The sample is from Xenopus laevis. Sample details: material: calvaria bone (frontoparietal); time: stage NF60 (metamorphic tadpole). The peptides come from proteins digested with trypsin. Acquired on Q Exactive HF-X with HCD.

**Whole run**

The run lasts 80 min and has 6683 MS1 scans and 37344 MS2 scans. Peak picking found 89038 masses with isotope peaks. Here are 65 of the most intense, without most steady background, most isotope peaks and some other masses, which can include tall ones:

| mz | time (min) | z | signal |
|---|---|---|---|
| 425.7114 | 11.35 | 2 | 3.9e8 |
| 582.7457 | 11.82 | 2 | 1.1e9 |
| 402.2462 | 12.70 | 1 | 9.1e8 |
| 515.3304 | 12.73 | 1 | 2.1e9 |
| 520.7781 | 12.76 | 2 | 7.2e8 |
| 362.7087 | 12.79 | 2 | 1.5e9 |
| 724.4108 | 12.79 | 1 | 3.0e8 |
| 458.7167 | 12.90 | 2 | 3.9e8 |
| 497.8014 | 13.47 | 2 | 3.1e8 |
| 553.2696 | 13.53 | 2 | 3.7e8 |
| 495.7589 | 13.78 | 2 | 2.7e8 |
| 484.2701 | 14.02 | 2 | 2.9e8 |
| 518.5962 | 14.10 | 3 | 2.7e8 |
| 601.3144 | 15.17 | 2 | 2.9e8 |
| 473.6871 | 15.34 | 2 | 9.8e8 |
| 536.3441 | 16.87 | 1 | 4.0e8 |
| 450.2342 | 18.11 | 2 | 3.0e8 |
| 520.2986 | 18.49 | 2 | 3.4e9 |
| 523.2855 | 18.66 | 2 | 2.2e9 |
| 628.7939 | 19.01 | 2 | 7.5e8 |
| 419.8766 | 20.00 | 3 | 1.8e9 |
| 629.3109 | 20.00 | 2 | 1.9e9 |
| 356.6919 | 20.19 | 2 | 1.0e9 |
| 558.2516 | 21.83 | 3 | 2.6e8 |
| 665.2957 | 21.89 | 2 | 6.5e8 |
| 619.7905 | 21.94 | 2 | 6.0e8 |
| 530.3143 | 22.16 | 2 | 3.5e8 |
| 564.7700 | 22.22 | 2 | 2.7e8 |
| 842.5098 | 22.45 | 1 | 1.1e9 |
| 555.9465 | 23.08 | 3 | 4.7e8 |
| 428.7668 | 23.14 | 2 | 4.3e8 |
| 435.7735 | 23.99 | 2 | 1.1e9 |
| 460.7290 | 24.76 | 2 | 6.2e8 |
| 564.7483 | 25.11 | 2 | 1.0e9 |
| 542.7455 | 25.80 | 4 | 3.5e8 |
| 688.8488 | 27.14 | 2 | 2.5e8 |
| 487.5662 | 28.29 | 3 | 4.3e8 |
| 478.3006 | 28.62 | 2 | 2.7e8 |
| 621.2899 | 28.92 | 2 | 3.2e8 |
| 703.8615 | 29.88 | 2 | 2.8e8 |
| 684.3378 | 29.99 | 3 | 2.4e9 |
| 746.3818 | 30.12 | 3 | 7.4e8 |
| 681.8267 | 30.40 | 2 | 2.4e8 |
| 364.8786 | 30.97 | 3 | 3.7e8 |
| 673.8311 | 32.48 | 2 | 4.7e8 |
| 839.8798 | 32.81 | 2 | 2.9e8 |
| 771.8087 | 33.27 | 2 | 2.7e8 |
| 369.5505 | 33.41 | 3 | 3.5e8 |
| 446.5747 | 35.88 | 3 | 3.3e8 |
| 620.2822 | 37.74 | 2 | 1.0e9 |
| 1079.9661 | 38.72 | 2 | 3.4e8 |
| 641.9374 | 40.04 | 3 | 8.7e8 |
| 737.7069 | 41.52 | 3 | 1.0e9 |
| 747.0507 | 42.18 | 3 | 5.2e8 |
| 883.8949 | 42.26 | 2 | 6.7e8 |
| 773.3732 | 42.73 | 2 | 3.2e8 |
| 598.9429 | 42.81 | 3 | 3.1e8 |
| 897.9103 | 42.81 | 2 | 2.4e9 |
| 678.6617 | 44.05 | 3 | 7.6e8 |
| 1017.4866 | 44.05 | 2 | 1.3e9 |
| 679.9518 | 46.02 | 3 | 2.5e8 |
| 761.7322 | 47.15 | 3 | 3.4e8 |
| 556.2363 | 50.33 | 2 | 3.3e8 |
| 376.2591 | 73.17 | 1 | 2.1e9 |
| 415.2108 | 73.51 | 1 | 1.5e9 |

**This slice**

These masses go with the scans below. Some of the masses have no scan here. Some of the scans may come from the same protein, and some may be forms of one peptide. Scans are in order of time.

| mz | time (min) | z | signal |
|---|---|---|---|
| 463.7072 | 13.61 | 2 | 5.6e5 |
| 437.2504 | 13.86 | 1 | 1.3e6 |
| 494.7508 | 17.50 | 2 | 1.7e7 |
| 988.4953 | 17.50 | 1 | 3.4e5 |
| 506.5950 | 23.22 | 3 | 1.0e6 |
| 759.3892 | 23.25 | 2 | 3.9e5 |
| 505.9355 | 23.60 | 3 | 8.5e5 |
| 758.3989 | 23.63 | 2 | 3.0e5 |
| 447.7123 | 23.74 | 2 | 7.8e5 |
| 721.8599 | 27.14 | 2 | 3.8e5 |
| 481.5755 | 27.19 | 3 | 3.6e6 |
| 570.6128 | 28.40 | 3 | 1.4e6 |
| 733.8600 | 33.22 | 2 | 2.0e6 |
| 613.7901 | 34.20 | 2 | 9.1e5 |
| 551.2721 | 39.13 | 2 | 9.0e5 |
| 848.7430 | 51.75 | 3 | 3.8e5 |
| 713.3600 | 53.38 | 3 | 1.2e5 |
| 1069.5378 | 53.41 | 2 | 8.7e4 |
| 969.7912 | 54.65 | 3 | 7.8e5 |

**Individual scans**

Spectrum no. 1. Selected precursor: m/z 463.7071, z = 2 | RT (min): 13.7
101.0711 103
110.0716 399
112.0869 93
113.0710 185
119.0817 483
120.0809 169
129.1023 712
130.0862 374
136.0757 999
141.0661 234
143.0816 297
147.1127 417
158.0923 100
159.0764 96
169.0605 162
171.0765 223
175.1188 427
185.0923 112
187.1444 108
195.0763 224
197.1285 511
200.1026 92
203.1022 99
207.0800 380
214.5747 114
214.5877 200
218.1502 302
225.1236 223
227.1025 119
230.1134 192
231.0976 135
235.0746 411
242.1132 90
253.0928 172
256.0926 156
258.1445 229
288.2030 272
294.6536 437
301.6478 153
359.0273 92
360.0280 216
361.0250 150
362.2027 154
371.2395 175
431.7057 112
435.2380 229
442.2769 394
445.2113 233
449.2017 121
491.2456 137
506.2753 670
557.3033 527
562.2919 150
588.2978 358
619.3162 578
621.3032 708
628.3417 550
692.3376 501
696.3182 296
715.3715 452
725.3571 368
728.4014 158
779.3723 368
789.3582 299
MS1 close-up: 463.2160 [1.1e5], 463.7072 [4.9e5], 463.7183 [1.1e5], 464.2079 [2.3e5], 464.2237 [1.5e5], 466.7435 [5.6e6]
Candidate: M(+15.99)SADAM(+15.99)LR
ID confidence: very high, 99%
Source protein: Troponin I, fast skeletal muscle (tnni2.S, Q8QGC6)
Assignments: 112.0869 imm. R-NH3, 158.0923 y(1)-NH3, 171.0765 b(2)-CH4SO, 175.1188 y(1), 207.0800 a(2), 235.0746 b(2), 242.1132 b(3)-CH4SO, 288.2030 y(2), 371.2395 y(3)-CH4SO, 431.7057 precursor-CH4SO 2+, 435.2380 y(3), 442.2769 y(4)-CH4SO, 506.2753 y(4), 557.3033 y(5)-CH4SO, 621.3032 y(5), 628.3417 y(6)-CH4SO, 692.3376 y(6), 715.3715 y(7)-CH4SO, 779.3723 y(7)

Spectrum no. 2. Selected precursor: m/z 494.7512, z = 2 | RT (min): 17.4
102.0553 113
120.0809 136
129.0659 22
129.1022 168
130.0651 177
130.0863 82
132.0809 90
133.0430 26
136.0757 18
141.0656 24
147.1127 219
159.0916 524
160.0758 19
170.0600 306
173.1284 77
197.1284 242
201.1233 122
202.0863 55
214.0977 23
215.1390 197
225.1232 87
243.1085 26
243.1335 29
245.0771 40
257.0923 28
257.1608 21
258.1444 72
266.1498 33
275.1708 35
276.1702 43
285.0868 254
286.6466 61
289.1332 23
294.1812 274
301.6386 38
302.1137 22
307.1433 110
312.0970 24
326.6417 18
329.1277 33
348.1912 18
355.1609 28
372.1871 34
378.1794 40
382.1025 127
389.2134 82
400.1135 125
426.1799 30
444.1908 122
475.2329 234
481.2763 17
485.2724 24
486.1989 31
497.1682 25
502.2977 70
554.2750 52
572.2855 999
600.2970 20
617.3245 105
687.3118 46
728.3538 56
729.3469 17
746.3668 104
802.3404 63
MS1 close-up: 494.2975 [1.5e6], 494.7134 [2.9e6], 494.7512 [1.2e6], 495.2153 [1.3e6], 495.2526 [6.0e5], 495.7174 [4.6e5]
Candidate: ELEDLNQK
ID confidence: very high, 99%
Source protein: Troponin I, fast skeletal muscle (tnni2.S, Q8QGC6)
Assignments: 102.0553 a(1), 129.1022 y(1)-H2O, 130.0863 y(1)-NH3, 147.1127 y(1), 215.1390 a(2), 225.1232 b(2)-H2O, 243.1335 b(2), 257.1608 y(2)-H2O, 258.1444 y(2)-NH3, 275.1708 y(2), 372.1871 y(3)-NH3, 389.2134 y(3), 485.2724 y(4)-NH3, 502.2977 y(4), 617.3245 y(5), 728.3538 y(6)-H2O, 729.3469 y(6)-NH3, 746.3668 y(6)
Likely co-fragmented peptide: WDDPPAC(+57.02)K, 2+, precursor 494.71. Ions: 302.1137 b(2), 307.1433 y(2), 378.1794 y(3), 475.2329 y(4), 572.2855 y(5), 687.3118 y(6), 802.3404 y(7)

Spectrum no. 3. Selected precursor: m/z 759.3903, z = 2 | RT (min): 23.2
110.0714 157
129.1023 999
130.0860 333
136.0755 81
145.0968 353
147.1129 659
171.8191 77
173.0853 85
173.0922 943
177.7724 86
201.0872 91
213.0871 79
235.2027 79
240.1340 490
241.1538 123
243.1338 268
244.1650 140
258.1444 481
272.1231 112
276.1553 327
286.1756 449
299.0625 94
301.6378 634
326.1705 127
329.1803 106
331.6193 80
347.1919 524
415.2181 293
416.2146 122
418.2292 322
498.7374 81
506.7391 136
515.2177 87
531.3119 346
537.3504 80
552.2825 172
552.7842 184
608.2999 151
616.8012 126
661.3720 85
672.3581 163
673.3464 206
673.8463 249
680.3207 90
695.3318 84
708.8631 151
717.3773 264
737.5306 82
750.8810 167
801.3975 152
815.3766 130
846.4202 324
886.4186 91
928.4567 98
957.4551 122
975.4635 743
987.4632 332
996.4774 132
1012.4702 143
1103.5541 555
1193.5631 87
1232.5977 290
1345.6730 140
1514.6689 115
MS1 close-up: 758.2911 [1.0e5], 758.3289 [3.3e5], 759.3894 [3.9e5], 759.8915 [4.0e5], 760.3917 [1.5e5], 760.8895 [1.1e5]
Candidate: TALEKEEADIAAEK
ID confidence: very high, 99%
Source protein: a variant or close relative of Troponin I, fast skeletal muscle (tnni2.S, Q8QGC6)
Assignments: 129.1023 y(1)-H2O, 130.0860 y(1)-NH3, 145.0968 a(2), 147.1129 y(1), 173.0922 b(2), 201.0872 internal-EA, 243.1338 internal-LE, 258.1444 y(2)-H2O, 272.1231 internal-AAE, 276.1553 y(2), 286.1756 b(3), 329.1803 y(3)-H2O, 347.1919 y(3), 415.2181 b(4), 418.2292 y(4), 531.3119 y(5), 552.2825 y(10) 2+, 552.7842 y(10) 2+ isotope, 616.8012 y(11) 2+, 672.3581 b(6), 673.3464 y(12) 2+, 673.8463 y(12) 2+ isotope, 708.8631 y(13) 2+, 717.3773 y(7), 750.8810 precursor-NH3 2+, 801.3975 b(7), 846.4202 y(8), 957.4551 y(9)-H2O, 975.4635 y(9), 987.4632 b(9), 1103.5541 y(10), 1232.5977 y(11), 1345.6730 y(12)

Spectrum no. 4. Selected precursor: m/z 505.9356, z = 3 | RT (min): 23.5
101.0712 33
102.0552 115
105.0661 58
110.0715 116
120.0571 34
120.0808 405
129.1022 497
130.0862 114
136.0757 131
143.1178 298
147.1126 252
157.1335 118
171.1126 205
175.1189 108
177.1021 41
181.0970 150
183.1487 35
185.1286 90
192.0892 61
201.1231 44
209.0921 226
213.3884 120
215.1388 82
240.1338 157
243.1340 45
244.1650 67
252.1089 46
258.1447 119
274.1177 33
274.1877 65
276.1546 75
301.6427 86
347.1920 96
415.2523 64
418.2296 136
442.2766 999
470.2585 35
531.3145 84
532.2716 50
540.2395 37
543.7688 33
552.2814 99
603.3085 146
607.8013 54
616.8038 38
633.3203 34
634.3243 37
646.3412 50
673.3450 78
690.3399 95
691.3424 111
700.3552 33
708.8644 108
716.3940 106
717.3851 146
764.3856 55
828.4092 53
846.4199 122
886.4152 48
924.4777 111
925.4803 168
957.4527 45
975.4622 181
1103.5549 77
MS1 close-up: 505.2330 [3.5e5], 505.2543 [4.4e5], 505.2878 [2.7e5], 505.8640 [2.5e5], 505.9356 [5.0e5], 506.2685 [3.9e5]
Candidate: VALEKEEADIAAEK
ID confidence: very high, 99%
Source protein: Troponin I, fast skeletal muscle (tnni2.S, Q8QGC6)
Assignments: 102.0552 imm. E, 129.1022 y(1)-H2O, 130.0862 y(1)-NH3, 143.1178 a(2), 147.1126 y(1), 171.1126 b(2), 258.1447 y(2)-H2O, 276.1546 y(2), 347.1920 y(3), 418.2296 y(4), 531.3145 y(5), 543.7688 y(10)-NH3 2+, 552.2814 y(10) 2+, 607.8013 y(11)-H2O 2+, 616.8038 y(11) 2+, 646.3412 y(6), 673.3450 y(12) 2+, 700.3552 y(7)-NH3, 708.8644 y(13) 2+, 828.4092 y(8)-H2O, 846.4199 y(8), 957.4527 y(9)-H2O, 975.4622 y(9), 1103.5549 y(10)

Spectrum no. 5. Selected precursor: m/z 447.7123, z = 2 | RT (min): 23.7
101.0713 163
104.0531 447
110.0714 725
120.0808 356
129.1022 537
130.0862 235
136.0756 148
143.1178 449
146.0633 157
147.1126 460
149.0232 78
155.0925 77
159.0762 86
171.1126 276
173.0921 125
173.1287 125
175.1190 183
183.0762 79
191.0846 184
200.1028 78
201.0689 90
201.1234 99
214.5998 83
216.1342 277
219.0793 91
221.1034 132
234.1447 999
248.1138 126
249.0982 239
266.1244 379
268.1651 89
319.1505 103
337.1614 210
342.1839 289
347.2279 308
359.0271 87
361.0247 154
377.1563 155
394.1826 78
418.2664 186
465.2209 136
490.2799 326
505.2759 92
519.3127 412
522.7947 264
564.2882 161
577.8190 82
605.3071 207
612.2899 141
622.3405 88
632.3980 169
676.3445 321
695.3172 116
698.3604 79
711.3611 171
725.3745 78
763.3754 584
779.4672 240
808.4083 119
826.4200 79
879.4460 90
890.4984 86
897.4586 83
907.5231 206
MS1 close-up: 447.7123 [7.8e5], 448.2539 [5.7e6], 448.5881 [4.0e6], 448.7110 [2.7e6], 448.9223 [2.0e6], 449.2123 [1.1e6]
Candidate: MSADAMLR
ID confidence: very high, 98%
Source protein: Troponin I, fast skeletal muscle (tnni2.S, Q8QGC6)
Assignments: 104.0531 imm. M, 175.1190 y(1), 191.0846 a(2), 201.0689 b(2)-H2O, 219.0793 b(2), 490.2799 y(4), 605.3071 y(5), 676.3445 y(6), 763.3754 y(7)

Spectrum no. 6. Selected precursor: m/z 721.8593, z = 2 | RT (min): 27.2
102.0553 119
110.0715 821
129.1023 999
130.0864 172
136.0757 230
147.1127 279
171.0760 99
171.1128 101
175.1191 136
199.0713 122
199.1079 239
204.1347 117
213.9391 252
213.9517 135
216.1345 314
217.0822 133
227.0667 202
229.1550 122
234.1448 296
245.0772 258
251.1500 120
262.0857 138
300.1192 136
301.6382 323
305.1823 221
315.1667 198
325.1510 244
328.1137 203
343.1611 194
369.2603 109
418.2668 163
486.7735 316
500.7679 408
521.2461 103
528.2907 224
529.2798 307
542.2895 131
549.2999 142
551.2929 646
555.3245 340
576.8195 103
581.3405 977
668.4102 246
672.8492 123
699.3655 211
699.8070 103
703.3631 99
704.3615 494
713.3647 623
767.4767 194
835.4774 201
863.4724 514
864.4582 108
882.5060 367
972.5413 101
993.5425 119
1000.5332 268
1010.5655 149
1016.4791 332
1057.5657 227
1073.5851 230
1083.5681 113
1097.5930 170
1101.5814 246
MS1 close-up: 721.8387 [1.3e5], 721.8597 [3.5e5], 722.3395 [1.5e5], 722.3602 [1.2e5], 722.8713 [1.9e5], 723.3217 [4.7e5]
Candidate: EDTSQDVLHLASK
ID confidence: very high, 99%
Source protein: Nidogen-1 (XELAEV_18026913mg, A0A974CUL4)
Assignments: 102.0553 a(1), 110.0715 imm. H, 129.1023 y(1)-H2O, 130.0864 y(1)-NH3, 147.1127 y(1), 216.1345 y(2)-H2O, 217.0822 a(2), 227.0667 b(2)-H2O, 234.1448 y(2), 245.0772 b(2), 305.1823 y(3), 328.1137 b(3)-H2O, 343.1611 internal-QDV, 418.2668 y(4), 549.2999 y(10) 2+, 555.3245 y(5), 668.4102 y(6), 767.4767 y(7), 882.5060 y(8), 993.5425 y(9)-NH3, 1010.5655 y(9), 1097.5930 y(10)

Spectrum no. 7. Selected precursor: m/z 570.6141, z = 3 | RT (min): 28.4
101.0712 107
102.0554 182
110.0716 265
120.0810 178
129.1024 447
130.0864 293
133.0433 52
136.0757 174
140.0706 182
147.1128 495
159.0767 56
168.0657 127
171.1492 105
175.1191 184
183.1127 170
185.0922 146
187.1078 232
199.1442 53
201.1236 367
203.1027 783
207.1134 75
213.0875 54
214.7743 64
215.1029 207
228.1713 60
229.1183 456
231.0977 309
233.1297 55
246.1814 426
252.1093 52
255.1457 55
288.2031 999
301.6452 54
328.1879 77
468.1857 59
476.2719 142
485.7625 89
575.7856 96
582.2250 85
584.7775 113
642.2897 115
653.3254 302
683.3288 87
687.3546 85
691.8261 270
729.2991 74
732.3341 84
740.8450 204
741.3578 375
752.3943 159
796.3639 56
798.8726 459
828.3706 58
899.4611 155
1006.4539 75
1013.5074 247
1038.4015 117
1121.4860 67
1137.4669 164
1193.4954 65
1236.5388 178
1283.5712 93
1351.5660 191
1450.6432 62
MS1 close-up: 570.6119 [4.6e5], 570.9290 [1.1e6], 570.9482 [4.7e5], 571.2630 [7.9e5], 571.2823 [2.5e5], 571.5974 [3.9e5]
Candidate: IDVVDEERYDTEVK
ID confidence: very high, 99%
Source protein: a variant or close relative of Troponin I, fast skeletal muscle (tnni2.S, Q8QGC6)
Assignments: 102.0554 imm. E, 129.1024 y(1)-H2O, 130.0864 y(1)-NH3, 136.0757 imm. Y, 147.1128 y(1), 201.1236 a(2), 228.1713 y(2)-H2O, 229.1183 b(2), 246.1814 y(2), 328.1879 b(3), 476.2719 y(4), 584.7775 y(9) 2+, 642.2897 y(10) 2+, 691.8261 y(11) 2+, 741.3578 y(12) 2+, 798.8726 y(13) 2+, 1283.5712 y(10)

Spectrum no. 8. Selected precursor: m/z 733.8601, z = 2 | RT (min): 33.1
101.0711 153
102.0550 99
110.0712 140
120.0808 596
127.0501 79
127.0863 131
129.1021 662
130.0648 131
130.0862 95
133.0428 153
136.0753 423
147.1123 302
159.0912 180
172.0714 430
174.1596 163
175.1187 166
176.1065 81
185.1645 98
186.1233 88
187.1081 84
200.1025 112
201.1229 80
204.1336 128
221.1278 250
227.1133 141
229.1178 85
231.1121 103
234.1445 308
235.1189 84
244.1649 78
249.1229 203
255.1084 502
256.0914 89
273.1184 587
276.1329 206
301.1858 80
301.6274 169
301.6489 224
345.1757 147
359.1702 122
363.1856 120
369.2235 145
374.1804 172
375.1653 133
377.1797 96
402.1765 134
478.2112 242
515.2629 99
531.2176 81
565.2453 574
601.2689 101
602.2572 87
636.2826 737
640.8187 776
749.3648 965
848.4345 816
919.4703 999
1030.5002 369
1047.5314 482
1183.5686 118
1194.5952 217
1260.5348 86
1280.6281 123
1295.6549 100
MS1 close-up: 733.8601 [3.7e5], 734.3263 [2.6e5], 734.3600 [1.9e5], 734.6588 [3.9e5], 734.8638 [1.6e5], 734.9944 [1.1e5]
Candidate: GNTFQAVLASDESK
ID confidence: very high, 99%
Source protein: Nidogen-1 (XELAEV_18026913mg, A0A974CUL4)
Assignments: 101.0711 imm. Q, 102.0550 imm. E, 120.0808 imm. F, 129.1021 y(1)-H2O, 130.0862 y(1)-NH3, 147.1123 y(1), 172.0714 b(2), 200.1025 internal-QA, 221.1278 internal-TF-CO, 231.1121 internal-TF-H2O, 234.1445 y(2), 249.1229 internal-TF, 255.1084 b(3)-H2O, 256.0914 b(3)-NH3, 273.1184 b(3), 276.1329 internal-FQ, 345.1757 y(3)-H2O, 359.1702 internal-TFQ-H2O, 363.1856 y(3), 377.1797 internal-TFQ, 402.1765 b(4)-H2O, 478.2112 y(4), 515.2629 y(10)-H2O 2+, 531.2176 b(5)-NH3, 565.2453 y(5), 601.2689 b(6)-H2O, 602.2572 b(6)-NH3, 636.2826 y(6), 749.3648 y(7), 848.4345 y(8), 919.4703 y(9), 1030.5002 y(10)-NH3, 1047.5314 y(10), 1194.5952 y(11), 1295.6549 y(12)

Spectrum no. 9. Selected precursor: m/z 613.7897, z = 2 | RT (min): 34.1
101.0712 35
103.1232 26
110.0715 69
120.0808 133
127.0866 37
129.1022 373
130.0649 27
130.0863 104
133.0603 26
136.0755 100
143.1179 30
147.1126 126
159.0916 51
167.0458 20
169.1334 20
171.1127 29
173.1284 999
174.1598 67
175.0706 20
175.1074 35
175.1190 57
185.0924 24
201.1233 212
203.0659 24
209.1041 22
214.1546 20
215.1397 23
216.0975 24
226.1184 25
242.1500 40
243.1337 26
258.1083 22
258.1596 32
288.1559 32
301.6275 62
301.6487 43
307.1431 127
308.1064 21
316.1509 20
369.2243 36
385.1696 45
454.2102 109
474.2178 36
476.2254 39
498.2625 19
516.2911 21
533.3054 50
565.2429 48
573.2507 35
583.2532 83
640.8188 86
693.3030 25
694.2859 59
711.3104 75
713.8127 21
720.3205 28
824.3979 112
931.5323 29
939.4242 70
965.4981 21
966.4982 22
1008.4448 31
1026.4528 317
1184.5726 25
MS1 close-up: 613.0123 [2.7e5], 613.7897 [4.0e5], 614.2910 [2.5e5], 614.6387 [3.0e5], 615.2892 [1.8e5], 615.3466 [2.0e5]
Candidate: SLSDLQEFC(+57.02)K
ID confidence: very high, 99%
Source protein: Troponin I, fast skeletal muscle (tnni2.S, Q8QGC6)
Assignments: 101.0712 imm. Q, 120.0808 imm. F, 129.1022 y(1)-H2O, 130.0863 y(1)-NH3, 147.1126 y(1), 173.1284 a(2), 175.0706 internal-SD-CO, 201.1233 b(2), 203.0659 internal-SD, 214.1546 internal-LQ-CO, 242.1500 internal-LQ, 258.1083 internal-QE, 288.1559 b(3), 307.1431 y(2), 308.1064 internal-FC(+57.02), 316.1509 internal-LSD, 385.1696 b(4)-H2O, 454.2102 y(3), 565.2429 y(4)-H2O, 583.2532 y(4), 693.3030 y(5)-H2O, 694.2859 y(5)-NH3, 711.3104 y(5), 824.3979 y(6), 939.4242 y(7), 1008.4448 y(8)-H2O, 1026.4528 y(8)

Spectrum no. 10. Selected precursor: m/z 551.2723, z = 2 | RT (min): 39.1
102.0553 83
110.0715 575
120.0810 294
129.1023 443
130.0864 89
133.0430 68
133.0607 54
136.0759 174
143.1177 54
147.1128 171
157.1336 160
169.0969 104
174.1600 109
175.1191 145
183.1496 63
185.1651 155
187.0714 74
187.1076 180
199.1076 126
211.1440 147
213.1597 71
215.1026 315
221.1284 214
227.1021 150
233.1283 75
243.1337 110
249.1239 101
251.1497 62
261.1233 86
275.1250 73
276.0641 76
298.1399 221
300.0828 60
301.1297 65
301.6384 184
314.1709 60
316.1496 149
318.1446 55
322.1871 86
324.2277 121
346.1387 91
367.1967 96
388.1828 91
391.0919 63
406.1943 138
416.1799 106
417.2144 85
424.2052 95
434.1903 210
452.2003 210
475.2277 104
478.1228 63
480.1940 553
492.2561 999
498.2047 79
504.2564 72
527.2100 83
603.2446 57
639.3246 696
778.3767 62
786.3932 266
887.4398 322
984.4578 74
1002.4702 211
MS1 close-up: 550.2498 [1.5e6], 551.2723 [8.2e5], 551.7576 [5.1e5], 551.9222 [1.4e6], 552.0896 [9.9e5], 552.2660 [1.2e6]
Candidate: VDTFFPYGR
ID confidence: very high, 99%
Source protein: Nidogen-1 (XELAEV_18026913mg, A0A974CUL4)
Assignments: 120.0810 imm. F, 136.0759 imm. Y, 175.1191 y(1), 187.1076 a(2), 215.1026 b(2), 298.1399 b(3)-H2O, 316.1496 b(3), 318.1446 internal-PYG, 475.2277 y(4)-NH3, 492.2561 y(4), 639.3246 y(5), 786.3932 y(6), 887.4398 y(7), 984.4578 y(8)-H2O, 1002.4702 y(8)

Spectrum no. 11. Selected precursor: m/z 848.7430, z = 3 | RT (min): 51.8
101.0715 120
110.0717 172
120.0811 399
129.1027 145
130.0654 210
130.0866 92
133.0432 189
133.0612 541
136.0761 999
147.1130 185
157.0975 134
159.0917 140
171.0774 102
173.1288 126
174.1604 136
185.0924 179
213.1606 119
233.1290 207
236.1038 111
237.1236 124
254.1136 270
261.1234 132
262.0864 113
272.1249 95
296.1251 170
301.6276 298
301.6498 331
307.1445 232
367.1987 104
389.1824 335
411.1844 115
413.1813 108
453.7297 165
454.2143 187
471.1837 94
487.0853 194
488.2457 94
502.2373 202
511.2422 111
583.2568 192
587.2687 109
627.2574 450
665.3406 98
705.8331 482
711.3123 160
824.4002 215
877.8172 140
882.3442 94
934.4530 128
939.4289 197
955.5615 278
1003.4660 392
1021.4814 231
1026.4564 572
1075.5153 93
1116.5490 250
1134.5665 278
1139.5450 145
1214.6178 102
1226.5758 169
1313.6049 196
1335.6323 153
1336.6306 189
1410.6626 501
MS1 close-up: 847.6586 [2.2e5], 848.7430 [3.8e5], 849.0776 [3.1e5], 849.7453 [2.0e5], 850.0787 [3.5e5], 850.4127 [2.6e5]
Against scan 9, this peptide measures about 1317.64 Da heavier. Shared peaks include that scan's y(1), y(2), y(3), y(4), y(5), y(6), y(7) and y(8).
Candidate: LSEHC(+57.02)PPLSLPSSLSDLQEFC(+57.02)K
ID confidence: very high, 99%
Source protein: Troponin I, fast skeletal muscle (tnni2.S, Q8QGC6)
Assignments: 101.0715 imm. Q, 110.0717 imm. H, 120.0811 imm. F, 129.1027 y(1)-H2O, 130.0866 y(1)-NH3, 133.0432 imm. C(cam), 147.1130 y(1), 157.0975 internal-PS-CO, 173.1288 a(2), 185.0924 internal-PS, 254.1136 internal-PSS-H2O, 272.1249 internal-PSS, 307.1445 y(2), 411.1844 b(7) 2+, 454.2143 y(3), 502.2373 b(9)-H2O 2+, 511.2422 b(9) 2+, 583.2568 y(4), 587.2687 internal-PSSLSD, 627.2574 b(5), 705.8331 y(12) 2+, 711.3123 y(5), 824.4002 y(6), 934.4530 b(8), 939.4289 y(7), 1003.4660 b(9)-H2O, 1021.4814 b(9), 1026.4564 y(8), 1116.5490 b(10)-H2O, 1134.5665 b(10), 1139.5450 y(9), 1226.5758 y(10), 1313.6049 y(11), 1410.6626 y(12)

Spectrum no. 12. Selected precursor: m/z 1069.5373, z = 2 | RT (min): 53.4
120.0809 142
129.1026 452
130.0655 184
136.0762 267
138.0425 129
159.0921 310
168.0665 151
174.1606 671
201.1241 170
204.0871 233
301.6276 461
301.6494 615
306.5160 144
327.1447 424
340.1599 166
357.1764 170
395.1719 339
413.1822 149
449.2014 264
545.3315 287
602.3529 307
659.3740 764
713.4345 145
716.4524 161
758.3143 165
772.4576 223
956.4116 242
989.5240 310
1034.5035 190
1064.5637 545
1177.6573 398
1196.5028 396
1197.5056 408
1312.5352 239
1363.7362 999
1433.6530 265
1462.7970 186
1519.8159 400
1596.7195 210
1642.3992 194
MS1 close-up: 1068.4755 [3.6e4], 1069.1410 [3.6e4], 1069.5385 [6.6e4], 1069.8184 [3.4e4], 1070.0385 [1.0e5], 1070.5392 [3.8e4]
Candidate: TNSGMQGVWIYEIGGPSTLK
ID confidence: high, 90%
Source protein: Nidogen-1 (XELAEV_18026913mg, A0A974CUL4)
Assignments: 129.1026 y(1)-H2O, 136.0762 imm. Y, 159.0921 imm. W, 357.1764 internal-EIGG, 545.3315 y(5), 602.3529 y(6), 659.3740 y(7), 758.3143 b(8)-NH3, 772.4576 y(8), 1064.5637 y(10), 1177.6573 y(11), 1363.7362 y(12), 1462.7970 y(13), 1519.8159 y(14)

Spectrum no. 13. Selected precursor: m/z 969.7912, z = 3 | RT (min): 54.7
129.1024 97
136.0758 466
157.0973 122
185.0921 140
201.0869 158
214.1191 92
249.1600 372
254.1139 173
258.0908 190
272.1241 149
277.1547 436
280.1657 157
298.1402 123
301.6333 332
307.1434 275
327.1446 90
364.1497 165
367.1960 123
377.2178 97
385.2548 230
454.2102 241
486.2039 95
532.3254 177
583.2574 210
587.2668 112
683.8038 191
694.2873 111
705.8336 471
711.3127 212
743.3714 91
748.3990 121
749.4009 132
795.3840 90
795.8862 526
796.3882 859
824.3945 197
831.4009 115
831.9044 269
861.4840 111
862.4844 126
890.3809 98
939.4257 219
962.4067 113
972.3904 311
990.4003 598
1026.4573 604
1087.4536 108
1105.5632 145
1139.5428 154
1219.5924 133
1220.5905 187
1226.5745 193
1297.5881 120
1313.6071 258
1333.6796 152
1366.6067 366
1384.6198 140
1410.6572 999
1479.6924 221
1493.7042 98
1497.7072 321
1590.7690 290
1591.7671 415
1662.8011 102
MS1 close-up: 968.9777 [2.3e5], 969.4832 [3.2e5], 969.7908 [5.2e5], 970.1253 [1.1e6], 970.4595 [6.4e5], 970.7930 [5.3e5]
Compared with scan 11, the neutral mass is about 363.14 Da heavier. The peaks in common include that scan's y(6), y(7), y(8), y(9), y(10), y(11), y(12) and y(12) 2+. Shifted by that mass: that scan's b(5) to 990.4003 (b(8) here), b(8) to 1297.5881 (b(11) here), b(9) to 1384.6198 (b(12) here), b(10) to 1497.7072 (b(13) here).
Candidate: EAYLSEHC(+57.02)PPLSLPSSLSDLQEFC(+57.02)K
ID confidence: very high, 99%
Source protein: Troponin I, fast skeletal muscle (tnni2.S, Q8QGC6)
Assignments: 129.1024 y(1)-H2O, 136.0758 imm. Y, 157.0973 internal-PS-CO, 185.0921 internal-PS, 201.0869 b(2), 249.1600 internal-YL-CO, 254.1139 internal-PSS-H2O, 258.0908 internal-C(+57.02)P, 272.1241 internal-PSS, 277.1547 internal-YL, 307.1434 y(2), 364.1497 b(3), 454.2102 y(3), 583.2574 y(4), 587.2668 internal-PSSLSD, 683.8038 b(12)-H2O 2+, 694.2873 y(5)-NH3, 705.8336 y(12) 2+, 711.3127 y(5), 824.3945 y(6), 939.4257 y(7), 962.4067 a(8), 972.3904 b(8)-H2O, 990.4003 b(8), 1026.4573 y(8), 1087.4536 b(9), 1139.5428 y(9), 1226.5745 y(10), 1297.5881 b(11), 1313.6071 y(11), 1366.6067 b(12)-H2O, 1384.6198 b(12), 1410.6572 y(12), 1479.6924 b(13)-H2O, 1497.7072 b(13)

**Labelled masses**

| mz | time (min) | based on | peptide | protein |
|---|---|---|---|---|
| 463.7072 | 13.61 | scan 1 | M(+15.99)SADAM(+15.99)LR | tnni2.S |
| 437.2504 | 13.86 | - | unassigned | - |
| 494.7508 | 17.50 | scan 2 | ELEDLNQK | tnni2.S |
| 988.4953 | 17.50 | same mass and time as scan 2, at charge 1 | ELEDLNQK | tnni2.S |
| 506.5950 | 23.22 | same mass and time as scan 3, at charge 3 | TALEKEEADIAAEK | a variant or close relative of tnni2.S |
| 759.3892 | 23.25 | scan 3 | TALEKEEADIAAEK | a variant or close relative of tnni2.S |
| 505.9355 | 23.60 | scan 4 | VALEKEEADIAAEK | tnni2.S |
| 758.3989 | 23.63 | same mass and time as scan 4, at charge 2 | VALEKEEADIAAEK | tnni2.S |
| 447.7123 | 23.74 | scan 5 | MSADAMLR | tnni2.S |
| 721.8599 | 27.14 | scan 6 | EDTSQDVLHLASK | Nidogen-1 (A0A974CUL4) |
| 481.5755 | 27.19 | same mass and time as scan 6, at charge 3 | EDTSQDVLHLASK | Nidogen-1 (A0A974CUL4) |
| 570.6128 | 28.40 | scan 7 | IDVVDEERYDTEVK | a variant or close relative of tnni2.S |
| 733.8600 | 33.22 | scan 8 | GNTFQAVLASDESK | Nidogen-1 (A0A974CUL4) |
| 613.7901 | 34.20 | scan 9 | SLSDLQEFC(+57.02)K | tnni2.S |
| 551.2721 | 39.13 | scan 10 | VDTFFPYGR | Nidogen-1 (A0A974CUL4) |
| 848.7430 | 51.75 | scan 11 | LSEHC(+57.02)PPLSLPSSLSDLQEFC(+57.02)K | tnni2.S |
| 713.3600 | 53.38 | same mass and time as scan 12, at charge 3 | TNSGMQGVWIYEIGGPSTLK | Nidogen-1 (A0A974CUL4) |
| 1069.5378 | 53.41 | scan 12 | TNSGMQGVWIYEIGGPSTLK | Nidogen-1 (A0A974CUL4) |
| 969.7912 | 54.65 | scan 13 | EAYLSEHC(+57.02)PPLSLPSSLSDLQEFC(+57.02)K | tnni2.S |

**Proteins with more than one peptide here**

- Scans 1, 2, 3, 4, 5, 7, 9, 11 and 13: 8 peptides of Troponin I, fast skeletal muscle (tnni2.S, Q8QGC6) or of its close relatives.
- Scans 6, 8, 10 and 12: 4 peptides of Nidogen-1 (XELAEV_18026913mg, A0A974CUL4). These scans cover residues 31-39, 122-134, 174-187 and 253-272 of its 1228 residues.